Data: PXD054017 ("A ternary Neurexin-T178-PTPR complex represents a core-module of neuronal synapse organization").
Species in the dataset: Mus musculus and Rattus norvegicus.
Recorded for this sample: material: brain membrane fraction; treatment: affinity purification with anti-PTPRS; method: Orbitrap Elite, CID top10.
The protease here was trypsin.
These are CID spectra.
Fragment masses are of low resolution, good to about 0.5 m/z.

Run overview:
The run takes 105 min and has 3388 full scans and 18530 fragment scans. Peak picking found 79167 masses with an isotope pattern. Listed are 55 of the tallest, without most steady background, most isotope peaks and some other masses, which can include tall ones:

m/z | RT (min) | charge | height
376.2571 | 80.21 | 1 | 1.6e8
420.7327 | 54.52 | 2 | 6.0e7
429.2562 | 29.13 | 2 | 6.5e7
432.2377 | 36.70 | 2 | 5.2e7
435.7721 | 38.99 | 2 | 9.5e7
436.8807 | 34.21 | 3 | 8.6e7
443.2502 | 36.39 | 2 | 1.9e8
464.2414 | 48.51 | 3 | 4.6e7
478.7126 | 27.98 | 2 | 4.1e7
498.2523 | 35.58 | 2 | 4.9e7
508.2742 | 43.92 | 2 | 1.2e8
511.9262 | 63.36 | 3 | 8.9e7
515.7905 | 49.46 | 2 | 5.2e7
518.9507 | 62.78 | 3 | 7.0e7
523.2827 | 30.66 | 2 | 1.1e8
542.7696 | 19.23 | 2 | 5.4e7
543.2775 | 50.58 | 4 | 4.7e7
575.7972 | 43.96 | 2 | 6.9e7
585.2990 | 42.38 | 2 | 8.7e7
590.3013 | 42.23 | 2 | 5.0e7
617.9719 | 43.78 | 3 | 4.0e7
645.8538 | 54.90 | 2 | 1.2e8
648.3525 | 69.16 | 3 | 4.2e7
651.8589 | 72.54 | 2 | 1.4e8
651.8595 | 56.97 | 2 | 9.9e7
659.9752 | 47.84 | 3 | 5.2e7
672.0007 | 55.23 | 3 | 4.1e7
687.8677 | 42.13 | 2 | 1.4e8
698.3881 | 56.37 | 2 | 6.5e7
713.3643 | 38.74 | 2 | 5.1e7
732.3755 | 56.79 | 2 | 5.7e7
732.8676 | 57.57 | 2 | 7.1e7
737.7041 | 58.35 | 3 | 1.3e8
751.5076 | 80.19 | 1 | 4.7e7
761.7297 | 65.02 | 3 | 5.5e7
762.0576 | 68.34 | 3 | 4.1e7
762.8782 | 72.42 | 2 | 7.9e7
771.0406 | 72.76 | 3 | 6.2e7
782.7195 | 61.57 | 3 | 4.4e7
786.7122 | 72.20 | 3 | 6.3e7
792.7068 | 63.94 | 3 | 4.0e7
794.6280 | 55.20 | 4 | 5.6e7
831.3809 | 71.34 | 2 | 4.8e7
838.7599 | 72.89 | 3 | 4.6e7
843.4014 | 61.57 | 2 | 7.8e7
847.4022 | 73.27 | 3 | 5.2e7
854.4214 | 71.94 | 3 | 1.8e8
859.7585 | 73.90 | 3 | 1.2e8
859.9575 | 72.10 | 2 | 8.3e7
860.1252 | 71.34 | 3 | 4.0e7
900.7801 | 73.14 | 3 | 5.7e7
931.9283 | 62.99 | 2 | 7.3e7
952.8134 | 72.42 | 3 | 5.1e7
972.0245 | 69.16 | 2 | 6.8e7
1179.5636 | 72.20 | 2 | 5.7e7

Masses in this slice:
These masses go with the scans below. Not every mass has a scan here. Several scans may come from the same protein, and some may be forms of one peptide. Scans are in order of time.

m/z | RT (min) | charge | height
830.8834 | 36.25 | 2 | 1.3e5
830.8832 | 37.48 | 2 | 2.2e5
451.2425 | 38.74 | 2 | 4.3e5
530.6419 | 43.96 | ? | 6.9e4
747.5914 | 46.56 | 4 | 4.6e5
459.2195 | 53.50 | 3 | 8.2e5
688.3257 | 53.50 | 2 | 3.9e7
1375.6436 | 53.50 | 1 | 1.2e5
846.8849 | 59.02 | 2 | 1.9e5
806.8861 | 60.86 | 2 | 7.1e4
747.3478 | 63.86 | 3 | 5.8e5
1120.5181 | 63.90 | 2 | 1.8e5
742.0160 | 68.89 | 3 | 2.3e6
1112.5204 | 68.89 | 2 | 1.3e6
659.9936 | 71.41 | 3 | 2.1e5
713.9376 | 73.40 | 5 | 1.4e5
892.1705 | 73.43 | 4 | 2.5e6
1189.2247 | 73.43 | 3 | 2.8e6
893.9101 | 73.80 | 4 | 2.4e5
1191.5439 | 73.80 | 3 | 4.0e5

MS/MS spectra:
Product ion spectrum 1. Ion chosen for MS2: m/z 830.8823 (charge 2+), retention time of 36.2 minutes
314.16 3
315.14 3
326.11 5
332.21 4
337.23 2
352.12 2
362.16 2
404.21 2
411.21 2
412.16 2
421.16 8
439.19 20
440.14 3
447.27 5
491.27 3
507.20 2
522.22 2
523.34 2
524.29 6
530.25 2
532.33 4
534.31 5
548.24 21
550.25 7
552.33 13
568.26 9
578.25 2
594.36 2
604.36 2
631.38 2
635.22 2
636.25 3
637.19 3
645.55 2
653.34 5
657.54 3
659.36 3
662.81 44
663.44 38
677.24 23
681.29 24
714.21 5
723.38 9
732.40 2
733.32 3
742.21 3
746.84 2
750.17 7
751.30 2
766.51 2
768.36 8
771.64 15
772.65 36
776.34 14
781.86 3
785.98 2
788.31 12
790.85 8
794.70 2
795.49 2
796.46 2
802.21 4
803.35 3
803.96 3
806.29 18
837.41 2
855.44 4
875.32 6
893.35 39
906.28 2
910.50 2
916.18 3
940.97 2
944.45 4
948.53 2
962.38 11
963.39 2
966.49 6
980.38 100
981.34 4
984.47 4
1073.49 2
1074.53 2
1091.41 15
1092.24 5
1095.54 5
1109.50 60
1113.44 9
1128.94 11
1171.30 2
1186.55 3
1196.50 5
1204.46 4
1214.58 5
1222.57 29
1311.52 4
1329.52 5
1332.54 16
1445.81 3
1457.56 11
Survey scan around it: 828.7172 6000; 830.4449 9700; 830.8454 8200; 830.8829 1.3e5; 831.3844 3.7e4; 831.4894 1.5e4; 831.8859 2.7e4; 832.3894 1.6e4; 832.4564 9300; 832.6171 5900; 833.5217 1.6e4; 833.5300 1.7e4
Top candidate: S(-h2o)GALQIESSEETDQGK
Assignment confidence: moderate
Protein: Receptor-type tyrosine-protein phosphatase S (Ptprs, B0V2N1, Mus musculus), if the peptide is right
Assignments: y3-H2O at 314.16; y3-NH3 at 315.14; y3 at 332.21; a5 at 411.21; b5-H2O at 421.16; b5 at 439.19; b5 isotope at 440.14; a6 at 524.29; y5-H2O at 530.25; b6-H2O at 534.31; y5 at 548.24; b6 at 552.33; a7 at 653.34; y6-H2O at 659.36; b7-H2O at 663.44; y6 at 677.24; b7 at 681.29; y13-H2O^2+ at 723.38; b8 at 768.36; y7-H2O at 788.31; y7 at 806.29; b9-H2O at 837.41; b9 at 855.44; y8-H2O at 875.32; y8 at 893.35; y9-H2O at 962.38; b10-H2O at 966.49; y9 at 980.38; y9 isotope at 981.34; b10 at 984.47; y10-H2O at 1091.41; y10-H2O isotope at 1092.24; b11-H2O at 1095.54; y10 at 1109.50; b11 at 1113.44; a12 at 1186.55; b12-H2O at 1196.50; y11-H2O at 1204.46; b12 at 1214.58; y11 at 1222.57; b13-H2O at 1311.52; b13 at 1329.52; y12-H2O at 1332.54; b14 at 1457.56

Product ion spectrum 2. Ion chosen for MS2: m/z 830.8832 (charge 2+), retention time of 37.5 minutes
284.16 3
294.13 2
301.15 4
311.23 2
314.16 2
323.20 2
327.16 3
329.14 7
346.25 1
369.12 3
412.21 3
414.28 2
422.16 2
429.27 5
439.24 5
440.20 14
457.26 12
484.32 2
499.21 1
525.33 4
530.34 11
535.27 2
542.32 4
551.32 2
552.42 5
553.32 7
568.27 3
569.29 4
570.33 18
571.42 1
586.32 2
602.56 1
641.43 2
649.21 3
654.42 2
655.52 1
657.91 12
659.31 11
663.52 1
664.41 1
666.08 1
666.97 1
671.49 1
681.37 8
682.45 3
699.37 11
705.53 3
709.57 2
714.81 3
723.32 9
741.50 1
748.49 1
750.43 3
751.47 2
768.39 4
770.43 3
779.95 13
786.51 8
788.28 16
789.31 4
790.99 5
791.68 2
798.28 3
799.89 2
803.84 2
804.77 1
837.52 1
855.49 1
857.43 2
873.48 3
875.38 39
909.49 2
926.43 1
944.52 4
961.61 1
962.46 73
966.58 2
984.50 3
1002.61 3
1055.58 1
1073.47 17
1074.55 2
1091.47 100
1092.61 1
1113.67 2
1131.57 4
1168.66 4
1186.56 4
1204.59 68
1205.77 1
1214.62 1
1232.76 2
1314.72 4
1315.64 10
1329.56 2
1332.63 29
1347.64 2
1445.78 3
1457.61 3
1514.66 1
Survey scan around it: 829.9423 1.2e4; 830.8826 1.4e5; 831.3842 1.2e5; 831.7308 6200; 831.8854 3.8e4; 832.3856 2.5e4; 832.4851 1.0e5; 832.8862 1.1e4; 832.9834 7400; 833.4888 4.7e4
Top candidate: no reliable match

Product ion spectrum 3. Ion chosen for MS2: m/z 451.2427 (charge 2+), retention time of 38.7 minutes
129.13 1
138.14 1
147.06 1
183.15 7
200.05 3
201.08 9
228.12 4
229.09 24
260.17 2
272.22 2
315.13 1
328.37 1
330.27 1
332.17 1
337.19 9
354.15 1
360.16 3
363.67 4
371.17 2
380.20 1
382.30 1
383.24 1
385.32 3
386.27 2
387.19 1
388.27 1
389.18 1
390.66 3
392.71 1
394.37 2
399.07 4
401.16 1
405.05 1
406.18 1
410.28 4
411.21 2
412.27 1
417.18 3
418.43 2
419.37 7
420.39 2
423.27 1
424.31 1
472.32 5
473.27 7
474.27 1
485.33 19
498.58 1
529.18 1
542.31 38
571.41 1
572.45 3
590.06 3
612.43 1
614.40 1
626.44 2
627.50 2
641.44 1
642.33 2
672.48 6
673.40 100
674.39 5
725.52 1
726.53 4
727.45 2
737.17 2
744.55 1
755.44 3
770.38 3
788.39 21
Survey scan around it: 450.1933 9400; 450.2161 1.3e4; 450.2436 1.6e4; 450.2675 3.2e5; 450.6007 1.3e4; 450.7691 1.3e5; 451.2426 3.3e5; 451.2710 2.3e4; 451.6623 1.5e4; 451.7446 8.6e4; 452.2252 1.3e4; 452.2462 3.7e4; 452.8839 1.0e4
Top candidate: IDMGPQLK
Assignment confidence: very strong
Protein: Receptor-type tyrosine-protein phosphatase S (Ptprs, B0V2N1, Mus musculus) (or a close relative)
Assignments: a2 at 201.08; b2 at 229.09; y6^2+ at 337.19; b3 at 360.16; y3-NH3 at 371.17; b4 at 417.18; y4 at 485.33; y5 at 542.31; b6 at 642.33; y6 at 673.40; y6 isotope at 674.39; b7 at 755.44; y7-H2O at 770.38; y7 at 788.39

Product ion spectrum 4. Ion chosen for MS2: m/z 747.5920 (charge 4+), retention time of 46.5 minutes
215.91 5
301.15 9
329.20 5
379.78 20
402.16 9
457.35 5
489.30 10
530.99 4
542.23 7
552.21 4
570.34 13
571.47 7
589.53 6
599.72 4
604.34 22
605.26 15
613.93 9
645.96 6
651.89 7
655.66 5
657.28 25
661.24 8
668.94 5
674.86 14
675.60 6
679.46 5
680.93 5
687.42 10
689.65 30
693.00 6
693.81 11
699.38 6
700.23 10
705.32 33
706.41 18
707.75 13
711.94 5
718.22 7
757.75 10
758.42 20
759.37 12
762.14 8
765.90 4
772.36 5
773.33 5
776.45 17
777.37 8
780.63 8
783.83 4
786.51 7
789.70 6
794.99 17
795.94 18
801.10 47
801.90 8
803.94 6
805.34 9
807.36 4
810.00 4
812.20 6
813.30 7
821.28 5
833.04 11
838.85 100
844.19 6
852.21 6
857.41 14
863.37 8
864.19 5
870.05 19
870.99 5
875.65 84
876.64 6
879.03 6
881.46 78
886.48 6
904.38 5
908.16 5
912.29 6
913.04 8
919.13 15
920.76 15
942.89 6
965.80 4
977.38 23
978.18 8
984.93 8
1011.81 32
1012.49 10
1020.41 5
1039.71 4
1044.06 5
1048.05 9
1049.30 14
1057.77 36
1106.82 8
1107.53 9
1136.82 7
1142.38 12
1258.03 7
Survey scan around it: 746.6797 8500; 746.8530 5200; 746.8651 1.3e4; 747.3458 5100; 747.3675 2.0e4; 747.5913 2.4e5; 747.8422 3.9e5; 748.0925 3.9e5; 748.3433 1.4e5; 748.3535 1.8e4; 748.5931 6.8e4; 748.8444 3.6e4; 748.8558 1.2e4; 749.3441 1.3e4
Top candidate: SGALQIESSEETDQGKYEC(cam)VATN(deam)SAGVR
Assignment confidence: moderate
Protein: Receptor-type tyrosine-protein phosphatase S (Ptprs, B0V2N1, Mus musculus), if the peptide is right
Assignments: b4 at 329.20; y4 at 402.16; b5 at 457.35; y5 at 489.30; b6 at 570.34; y6 at 604.34; y7-H2O at 687.42; b7 at 699.38; y7 at 705.32; y7 isotope at 706.41; y8 at 776.45; y8 isotope at 777.37; b8 at 786.51; y9-H2O at 857.41; y9 at 875.65; y9 isotope at 876.64; b18^2+ at 977.38; b19-H2O^2+ at 1048.05; y19^2+ at 1057.77; b20^2+ at 1106.82; b21^2+ at 1142.38

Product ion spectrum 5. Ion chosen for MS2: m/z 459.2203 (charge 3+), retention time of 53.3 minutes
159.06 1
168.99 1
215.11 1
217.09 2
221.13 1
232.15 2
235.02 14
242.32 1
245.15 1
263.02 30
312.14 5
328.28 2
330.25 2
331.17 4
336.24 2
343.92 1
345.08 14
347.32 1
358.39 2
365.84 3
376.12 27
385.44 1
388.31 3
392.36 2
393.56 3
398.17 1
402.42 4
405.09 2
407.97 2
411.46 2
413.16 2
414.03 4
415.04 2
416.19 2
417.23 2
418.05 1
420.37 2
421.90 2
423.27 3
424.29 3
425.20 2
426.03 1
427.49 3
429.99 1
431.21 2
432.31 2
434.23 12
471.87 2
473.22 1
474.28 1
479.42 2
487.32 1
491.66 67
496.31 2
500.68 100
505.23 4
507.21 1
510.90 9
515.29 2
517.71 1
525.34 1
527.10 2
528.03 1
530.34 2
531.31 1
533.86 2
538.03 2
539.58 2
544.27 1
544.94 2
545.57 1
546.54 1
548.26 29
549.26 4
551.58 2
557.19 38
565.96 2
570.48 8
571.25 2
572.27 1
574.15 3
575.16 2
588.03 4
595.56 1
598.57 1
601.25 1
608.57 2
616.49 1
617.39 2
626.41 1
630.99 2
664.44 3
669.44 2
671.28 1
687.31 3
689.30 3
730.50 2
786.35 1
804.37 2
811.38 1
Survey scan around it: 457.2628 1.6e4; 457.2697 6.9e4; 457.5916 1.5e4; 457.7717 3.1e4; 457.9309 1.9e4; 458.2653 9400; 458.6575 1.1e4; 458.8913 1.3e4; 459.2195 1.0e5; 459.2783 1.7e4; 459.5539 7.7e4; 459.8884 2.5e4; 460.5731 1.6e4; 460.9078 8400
Top candidate: DFLPVDPSASN(deam)GR
Assignment confidence: very strong
Protein: Receptor-type tyrosine-protein phosphatase S (Ptprs, B0V2N1, Mus musculus)
Assignments: a2 at 235.02; b2 at 263.02; y7^2+ at 345.08; b3 at 376.12; y4-H2O at 416.19; y4 at 434.23; y10-H2O^2+ at 491.66; y10^2+ at 500.68; y5 at 505.23; y11-H2O^2+ at 548.26; y11^2+ at 557.19; y12^2+ at 630.99; b6 at 687.31; y7 at 689.30; y8 at 804.37

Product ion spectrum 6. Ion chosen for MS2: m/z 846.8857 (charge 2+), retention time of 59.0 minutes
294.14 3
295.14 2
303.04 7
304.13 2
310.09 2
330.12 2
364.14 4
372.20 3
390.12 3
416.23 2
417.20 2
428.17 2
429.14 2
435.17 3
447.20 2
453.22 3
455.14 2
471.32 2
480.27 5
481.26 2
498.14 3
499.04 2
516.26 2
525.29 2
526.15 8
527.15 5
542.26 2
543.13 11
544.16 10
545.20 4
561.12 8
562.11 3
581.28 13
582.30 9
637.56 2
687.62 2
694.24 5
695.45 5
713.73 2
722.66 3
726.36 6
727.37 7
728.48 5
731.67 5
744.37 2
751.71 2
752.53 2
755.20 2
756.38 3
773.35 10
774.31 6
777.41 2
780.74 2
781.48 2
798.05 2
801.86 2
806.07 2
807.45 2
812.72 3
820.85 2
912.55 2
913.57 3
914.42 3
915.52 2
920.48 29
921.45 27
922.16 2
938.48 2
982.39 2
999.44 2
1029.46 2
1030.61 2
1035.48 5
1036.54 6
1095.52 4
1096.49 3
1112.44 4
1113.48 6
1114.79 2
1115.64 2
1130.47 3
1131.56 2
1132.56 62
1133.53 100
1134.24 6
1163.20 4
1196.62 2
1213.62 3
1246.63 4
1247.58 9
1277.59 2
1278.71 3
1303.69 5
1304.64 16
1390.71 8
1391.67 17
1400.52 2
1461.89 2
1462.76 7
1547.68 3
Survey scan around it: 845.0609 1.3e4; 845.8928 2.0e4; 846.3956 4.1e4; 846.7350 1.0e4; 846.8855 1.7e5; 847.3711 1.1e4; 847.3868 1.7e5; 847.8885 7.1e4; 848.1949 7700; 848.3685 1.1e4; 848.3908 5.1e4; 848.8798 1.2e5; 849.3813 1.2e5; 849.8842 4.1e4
Top candidate: C(cam)AASGNPDPEITWFK
Assignment confidence: very strong
Protein: Receptor-type tyrosine-protein phosphatase S (Ptprs, B0V2N1, Mus musculus) (or a close relative)
Assignments: y2 at 294.14; b3 at 303.04; b4-H2O at 372.20; b4 at 390.12; y3 at 480.27; y3 isotope at 481.26; b6-H2O at 543.13; b6 at 561.12; b6 isotope at 562.11; y4 at 581.28; y5 at 694.24; b8-NH3 at 756.38; b8 at 773.35; b8 isotope at 774.31; y7 at 920.48; b10-NH3 at 982.39; y8 at 1035.48; b11-NH3 at 1095.52; b11-NH3 isotope at 1096.49; b11 at 1112.44; y9 at 1132.56; b12 at 1213.62; y10 at 1246.63; y11 at 1303.69; y12 at 1390.71

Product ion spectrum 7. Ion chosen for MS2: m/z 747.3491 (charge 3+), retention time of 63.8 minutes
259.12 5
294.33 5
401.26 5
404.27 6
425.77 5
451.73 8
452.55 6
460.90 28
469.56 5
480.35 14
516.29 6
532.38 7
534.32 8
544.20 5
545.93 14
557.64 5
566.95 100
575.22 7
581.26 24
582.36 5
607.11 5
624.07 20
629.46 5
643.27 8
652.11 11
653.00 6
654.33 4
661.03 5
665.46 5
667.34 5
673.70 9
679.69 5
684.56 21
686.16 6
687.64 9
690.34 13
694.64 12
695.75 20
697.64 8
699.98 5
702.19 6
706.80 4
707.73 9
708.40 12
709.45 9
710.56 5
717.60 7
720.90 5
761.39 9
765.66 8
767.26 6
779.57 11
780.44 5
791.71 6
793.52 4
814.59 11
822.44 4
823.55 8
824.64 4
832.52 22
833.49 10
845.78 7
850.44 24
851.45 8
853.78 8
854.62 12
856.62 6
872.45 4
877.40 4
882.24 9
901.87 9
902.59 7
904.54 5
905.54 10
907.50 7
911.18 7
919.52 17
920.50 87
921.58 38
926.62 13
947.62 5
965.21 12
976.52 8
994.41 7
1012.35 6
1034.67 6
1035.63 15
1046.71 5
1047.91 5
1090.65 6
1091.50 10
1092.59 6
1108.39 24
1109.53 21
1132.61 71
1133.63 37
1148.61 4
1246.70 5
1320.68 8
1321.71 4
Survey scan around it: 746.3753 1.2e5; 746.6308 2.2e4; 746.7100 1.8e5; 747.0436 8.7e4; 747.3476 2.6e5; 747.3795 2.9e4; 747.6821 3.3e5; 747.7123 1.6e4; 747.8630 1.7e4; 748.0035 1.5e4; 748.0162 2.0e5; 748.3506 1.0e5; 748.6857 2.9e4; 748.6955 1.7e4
Against scan 6, this peptide measures about 547.27 Da heavier. The peaks in common include scan 6's y2, y3, y4, y7, y8, y9 and y10. Shifted by that mass: that scan's b3 to 850.44 (b8 here), b6 to 1108.39 (b11 here), b8 to 1320.68 (b13 here).
Top candidate: TATM(ox)LC(pam)AASGNPDPEITWFK
Assignment confidence: strong
Protein: Receptor-type tyrosine-protein phosphatase S (Ptprs, B0V2N1, Mus musculus) (or a close relative)
Assignments: y2 at 294.33; y7^2+ at 460.90; y3 at 480.35; b5-H2O at 516.29; b5 at 534.32; b11-H2O^2+ at 545.93; y9^2+ at 566.95; y4 at 581.26; y4 isotope at 582.36; y10^2+ at 624.07; b6-H2O at 690.34; y12^2+ at 695.75; b6 at 708.40; b7-H2O at 761.39; y6 at 823.55; y6 isotope at 824.64; b8-H2O at 832.52; b8-H2O isotope at 833.49; b8 at 850.44; b8 isotope at 851.45; b9-H2O at 919.52; y7 at 920.50; y7 isotope at 921.58; b18-H2O^2+ at 965.21; b10-H2O at 976.52; b10 at 994.41; y18^2+ at 1034.67; y8 at 1035.63; b11-NH3 at 1091.50; b11-NH3 isotope at 1092.59; b11 at 1108.39; b11 isotope at 1109.53; y9 at 1132.61; y9 isotope at 1133.63; y10 at 1246.70; b13 at 1320.68; b13 isotope at 1321.71

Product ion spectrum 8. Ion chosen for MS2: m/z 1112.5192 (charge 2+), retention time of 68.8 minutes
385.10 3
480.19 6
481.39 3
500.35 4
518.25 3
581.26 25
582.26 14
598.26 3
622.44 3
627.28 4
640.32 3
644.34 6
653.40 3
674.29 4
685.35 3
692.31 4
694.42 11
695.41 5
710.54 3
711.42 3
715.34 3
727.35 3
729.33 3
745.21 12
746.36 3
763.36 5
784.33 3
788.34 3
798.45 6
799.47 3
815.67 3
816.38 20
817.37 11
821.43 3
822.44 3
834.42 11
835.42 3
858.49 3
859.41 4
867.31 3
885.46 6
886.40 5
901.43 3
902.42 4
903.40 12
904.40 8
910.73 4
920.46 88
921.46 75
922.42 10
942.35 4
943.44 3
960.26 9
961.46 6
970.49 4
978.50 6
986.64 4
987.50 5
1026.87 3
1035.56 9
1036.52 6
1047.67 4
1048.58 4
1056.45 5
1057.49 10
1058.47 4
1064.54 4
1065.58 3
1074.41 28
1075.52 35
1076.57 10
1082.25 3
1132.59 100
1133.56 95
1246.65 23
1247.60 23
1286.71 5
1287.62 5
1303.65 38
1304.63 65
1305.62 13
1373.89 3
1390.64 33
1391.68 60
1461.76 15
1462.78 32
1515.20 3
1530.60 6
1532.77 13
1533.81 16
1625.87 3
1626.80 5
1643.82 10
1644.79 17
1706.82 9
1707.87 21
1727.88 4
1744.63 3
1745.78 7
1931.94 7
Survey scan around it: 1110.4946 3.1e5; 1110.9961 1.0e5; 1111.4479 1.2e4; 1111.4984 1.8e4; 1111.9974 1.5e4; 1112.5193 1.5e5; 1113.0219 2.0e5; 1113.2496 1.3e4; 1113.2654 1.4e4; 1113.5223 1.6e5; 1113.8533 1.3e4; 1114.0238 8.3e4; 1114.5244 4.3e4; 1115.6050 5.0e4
Compared with scan 7, the neutral mass is about 16.00 Da lighter. Shared peaks include scan 7's y3, y4, y7, y8, y9 and y10. Shifted by that mass: scan 7's b5 to 518.25, b6 to 692.31, b8 to 834.42, b10 to 978.50, b13 to 1304.63.
Top candidate: TATMLC(pam)AASGNPDPEITWFK
Assignment confidence: strong
Protein: Receptor-type tyrosine-protein phosphatase S (Ptprs, B0V2N1, Mus musculus) (or a close relative)
Assignments: y3 at 480.19; y3 isotope at 481.39; b5-H2O at 500.35; b5 at 518.25; y4 at 581.26; b6-H2O at 674.29; b6 at 692.31; y5 at 694.42; y5 isotope at 695.41; b7 at 763.36; b8-H2O at 816.38; b8-H2O isotope at 817.37; b8 at 834.42; b8 isotope at 835.42; b9-H2O at 903.40; y7 at 920.46; b10 at 978.50; y8 at 1035.56; y8 isotope at 1036.52; a11 at 1064.54; b11-H2O at 1074.41; b11-NH3 at 1075.52; b11-NH3 isotope at 1076.57; y9 at 1132.59; y10 at 1246.65; b13-NH3 at 1287.62; y11 at 1303.65; b13 at 1304.63; b13 isotope at 1305.62; y12 at 1390.64; y13 at 1461.76; b15 at 1530.60; y14 at 1532.77; b16-H2O at 1625.87; b16-NH3 at 1626.80; b16 at 1643.82; y15 at 1706.82; b17-NH3 at 1727.88

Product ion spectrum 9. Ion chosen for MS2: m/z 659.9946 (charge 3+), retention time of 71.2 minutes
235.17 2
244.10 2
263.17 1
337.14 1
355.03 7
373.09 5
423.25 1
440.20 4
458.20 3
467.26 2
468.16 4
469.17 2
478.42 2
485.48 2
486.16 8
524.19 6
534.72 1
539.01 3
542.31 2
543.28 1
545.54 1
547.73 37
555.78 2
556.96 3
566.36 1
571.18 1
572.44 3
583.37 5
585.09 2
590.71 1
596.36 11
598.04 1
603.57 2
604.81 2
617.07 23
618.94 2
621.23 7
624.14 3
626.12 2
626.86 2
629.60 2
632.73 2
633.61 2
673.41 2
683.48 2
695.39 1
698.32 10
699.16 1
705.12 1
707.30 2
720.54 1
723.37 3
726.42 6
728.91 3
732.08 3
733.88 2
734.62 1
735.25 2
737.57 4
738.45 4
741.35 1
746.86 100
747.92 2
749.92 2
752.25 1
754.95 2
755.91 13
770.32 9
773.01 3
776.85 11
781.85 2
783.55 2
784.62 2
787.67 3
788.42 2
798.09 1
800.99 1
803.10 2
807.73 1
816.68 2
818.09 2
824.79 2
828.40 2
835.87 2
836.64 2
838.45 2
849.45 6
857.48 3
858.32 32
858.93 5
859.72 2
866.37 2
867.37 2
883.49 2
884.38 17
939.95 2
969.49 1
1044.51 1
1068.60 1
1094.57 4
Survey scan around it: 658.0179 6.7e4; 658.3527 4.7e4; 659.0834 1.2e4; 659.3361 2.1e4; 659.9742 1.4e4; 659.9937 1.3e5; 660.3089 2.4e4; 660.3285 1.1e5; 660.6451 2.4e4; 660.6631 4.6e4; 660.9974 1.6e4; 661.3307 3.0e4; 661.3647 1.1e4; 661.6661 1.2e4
Top candidate: unknown

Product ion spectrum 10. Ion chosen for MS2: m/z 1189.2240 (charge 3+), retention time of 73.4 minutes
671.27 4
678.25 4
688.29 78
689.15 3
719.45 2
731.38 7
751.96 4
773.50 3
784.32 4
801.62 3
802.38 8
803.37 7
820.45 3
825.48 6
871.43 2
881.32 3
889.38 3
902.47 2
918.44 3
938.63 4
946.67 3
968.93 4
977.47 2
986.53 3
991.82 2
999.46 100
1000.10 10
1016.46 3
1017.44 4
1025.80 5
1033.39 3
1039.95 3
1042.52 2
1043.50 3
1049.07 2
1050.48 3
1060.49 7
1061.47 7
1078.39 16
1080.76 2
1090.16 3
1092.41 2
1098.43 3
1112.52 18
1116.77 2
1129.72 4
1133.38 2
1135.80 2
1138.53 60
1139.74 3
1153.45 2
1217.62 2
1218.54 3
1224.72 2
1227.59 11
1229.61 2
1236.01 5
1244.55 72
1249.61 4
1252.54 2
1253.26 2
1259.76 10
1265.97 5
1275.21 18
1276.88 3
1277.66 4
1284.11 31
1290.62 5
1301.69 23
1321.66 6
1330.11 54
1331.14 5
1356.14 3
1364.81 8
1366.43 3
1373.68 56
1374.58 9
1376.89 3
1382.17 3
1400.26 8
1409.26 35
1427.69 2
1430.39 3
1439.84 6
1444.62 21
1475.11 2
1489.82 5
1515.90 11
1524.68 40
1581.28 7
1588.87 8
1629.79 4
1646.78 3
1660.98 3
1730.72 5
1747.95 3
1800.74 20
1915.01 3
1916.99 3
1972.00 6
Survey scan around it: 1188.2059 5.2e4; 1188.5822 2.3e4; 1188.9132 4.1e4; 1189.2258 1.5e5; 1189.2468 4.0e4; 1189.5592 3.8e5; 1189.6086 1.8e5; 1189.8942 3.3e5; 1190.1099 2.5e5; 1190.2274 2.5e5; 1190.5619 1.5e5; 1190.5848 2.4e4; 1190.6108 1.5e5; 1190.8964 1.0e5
Top candidate: TATMLC(cam)AASGNPDPEITWFKDFLPVDPSASNGR
Assignment confidence: very strong
Protein: Receptor-type tyrosine-protein phosphatase S (Ptprs, B0V2N1, Mus musculus)
Assignments: y7-NH3 at 671.27; b6 at 678.25; y7 at 688.29; y7 isotope at 689.15; b8 at 820.45; b9-H2O at 889.38; y9 at 902.47; y16^2+ at 918.44; y17^2+ at 968.93; y10 at 999.46; b11 at 1078.39; y19^2+ at 1090.16; y11 at 1112.52; y20^2+ at 1138.53; b22^2+ at 1227.59; y22^2+ at 1244.55; y12 at 1259.76; b23-H2O^2+ at 1275.21; b23^2+ at 1284.11; b13 at 1290.62; y23^2+ at 1301.69; y24^2+ at 1330.11; y25-H2O^2+ at 1364.81; y25^2+ at 1373.68; y13 at 1374.58; b25^2+ at 1382.17; y26-H2O^2+ at 1400.26; y26^2+ at 1409.26; y27^2+ at 1444.62; y28-H2O^2+ at 1515.90; y28^2+ at 1524.68; y29^2+ at 1581.28; b16 at 1629.79; y30^2+ at 1646.78; b17 at 1730.72

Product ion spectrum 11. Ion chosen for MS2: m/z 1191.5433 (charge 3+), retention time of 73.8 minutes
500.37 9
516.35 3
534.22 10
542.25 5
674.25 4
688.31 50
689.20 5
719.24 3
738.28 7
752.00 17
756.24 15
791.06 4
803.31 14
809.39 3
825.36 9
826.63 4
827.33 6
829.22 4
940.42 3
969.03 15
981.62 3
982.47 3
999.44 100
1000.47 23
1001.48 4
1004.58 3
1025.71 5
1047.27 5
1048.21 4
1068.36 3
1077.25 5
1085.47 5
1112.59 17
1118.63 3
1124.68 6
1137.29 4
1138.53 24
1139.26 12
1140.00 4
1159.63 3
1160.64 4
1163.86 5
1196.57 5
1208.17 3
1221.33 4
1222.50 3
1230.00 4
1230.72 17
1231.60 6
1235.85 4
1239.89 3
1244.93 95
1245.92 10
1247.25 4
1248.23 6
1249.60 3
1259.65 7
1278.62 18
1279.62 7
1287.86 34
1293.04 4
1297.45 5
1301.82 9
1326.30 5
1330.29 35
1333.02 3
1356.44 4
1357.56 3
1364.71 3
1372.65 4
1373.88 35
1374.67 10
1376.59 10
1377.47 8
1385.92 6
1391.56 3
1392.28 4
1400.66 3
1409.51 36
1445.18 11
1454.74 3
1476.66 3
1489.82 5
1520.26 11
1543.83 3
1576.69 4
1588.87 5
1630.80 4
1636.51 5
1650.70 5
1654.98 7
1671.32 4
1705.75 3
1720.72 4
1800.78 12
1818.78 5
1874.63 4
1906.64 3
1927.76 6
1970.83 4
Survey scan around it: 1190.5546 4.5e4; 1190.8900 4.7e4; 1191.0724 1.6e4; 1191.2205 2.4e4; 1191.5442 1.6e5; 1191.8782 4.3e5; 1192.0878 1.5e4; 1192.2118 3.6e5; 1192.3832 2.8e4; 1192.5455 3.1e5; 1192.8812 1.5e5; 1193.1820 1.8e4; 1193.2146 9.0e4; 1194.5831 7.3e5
Relative to scan 10, this peptide measures about 6.96 Da heavier. Shared peaks include that scan's y13, y17^2+, y20^2+, y22^2+, y23^2+, y24^2+, y25^2+ and y26^2+. Shifted by that mass, divided by the ion's charge: scan 10's b8 to 827.33, b11 to 1085.47, b13 to 1297.45, b22^2+ to 1230.72, b23^2+ to 1287.86.
Top candidate: TATM(ox)LC(triox)AASGNPDPEITWFKDFLPVDPSASNGR
Assignment confidence: strong
Protein: Receptor-type tyrosine-protein phosphatase S (Ptprs, B0V2N1, Mus musculus)
Assignments: y10^2+ at 500.37; b5 at 534.22; y7 at 688.31; y7 isotope at 689.20; b7-H2O at 738.28; y14^2+ at 752.00; b7 at 756.24; y8 at 803.31; y15^2+ at 825.36; b8 at 827.33; y17^2+ at 969.03; y10 at 999.44; y10 isotope at 1000.47; y18^2+ at 1025.71; b11-NH3 at 1068.36; b11 at 1085.47; y11 at 1112.59; y20^2+ at 1138.53; b22^2+ at 1230.72; y22^2+ at 1244.93; y12 at 1259.65; b23-H2O^2+ at 1278.62; b23^2+ at 1287.86; b13 at 1297.45; y23^2+ at 1301.82; y24^2+ at 1330.29; y25^2+ at 1373.88; y13 at 1374.67; b25-H2O^2+ or b14-H2O at 1376.59; y26^2+ at 1409.51; y27^2+ at 1445.18; y28^2+ at 1520.26; y29^2+ at 1576.69; b31^2+ at 1671.32; b17-NH3 at 1720.72

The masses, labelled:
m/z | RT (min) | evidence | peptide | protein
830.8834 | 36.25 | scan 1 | S(-h2o)GALQIESSEETDQGK (uncertain) | Ptprs, if the peptide is right
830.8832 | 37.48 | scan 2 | not assigned | -
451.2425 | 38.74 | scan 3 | IDMGPQLK | Ptprs (or a close relative)
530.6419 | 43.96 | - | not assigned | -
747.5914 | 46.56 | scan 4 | SGALQIESSEETDQGKYEC(cam)VATN(deam)SAGVR (uncertain) | Ptprs, if the peptide is right
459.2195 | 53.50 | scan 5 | DFLPVDPSASN(deam)GR | Ptprs
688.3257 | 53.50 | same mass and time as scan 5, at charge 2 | DFLPVDPSASN(deam)GR | Ptprs
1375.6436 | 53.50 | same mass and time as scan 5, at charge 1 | DFLPVDPSASN(deam)GR | Ptprs
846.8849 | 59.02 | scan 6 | C(cam)AASGNPDPEITWFK | Ptprs (or a close relative)
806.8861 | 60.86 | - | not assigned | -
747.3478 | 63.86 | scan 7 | TATM(ox)LC(pam)AASGNPDPEITWFK | Ptprs (or a close relative)
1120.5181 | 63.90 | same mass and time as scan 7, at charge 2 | TATM(ox)LC(pam)AASGNPDPEITWFK | Ptprs (or a close relative)
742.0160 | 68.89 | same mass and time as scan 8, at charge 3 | TATMLC(pam)AASGNPDPEITWFK | Ptprs (or a close relative)
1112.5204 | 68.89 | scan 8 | TATMLC(pam)AASGNPDPEITWFK | Ptprs (or a close relative)
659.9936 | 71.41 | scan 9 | not assigned | -
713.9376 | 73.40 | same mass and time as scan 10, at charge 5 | TATMLC(cam)AASGNPDPEITWFKDFLPVDPSASNGR | Ptprs
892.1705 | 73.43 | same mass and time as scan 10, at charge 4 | TATMLC(cam)AASGNPDPEITWFKDFLPVDPSASNGR | Ptprs
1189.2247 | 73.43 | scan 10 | TATMLC(cam)AASGNPDPEITWFKDFLPVDPSASNGR | Ptprs
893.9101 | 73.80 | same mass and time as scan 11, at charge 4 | TATM(ox)LC(triox)AASGNPDPEITWFKDFLPVDPSASNGR | Ptprs
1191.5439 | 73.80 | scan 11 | TATM(ox)LC(triox)AASGNPDPEITWFKDFLPVDPSASNGR | Ptprs

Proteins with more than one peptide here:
- Scans 3, 5, 6, 7, 8, 10 and 11: 5 peptides of Receptor-type tyrosine-protein phosphatase S (Ptprs, B0V2N1, Mus musculus). These scans cover residues 137-144 and 151-183 of its 1907 residues. 3 of the peptides could also come from a close relative. Scans 1 and 4 may belong here too.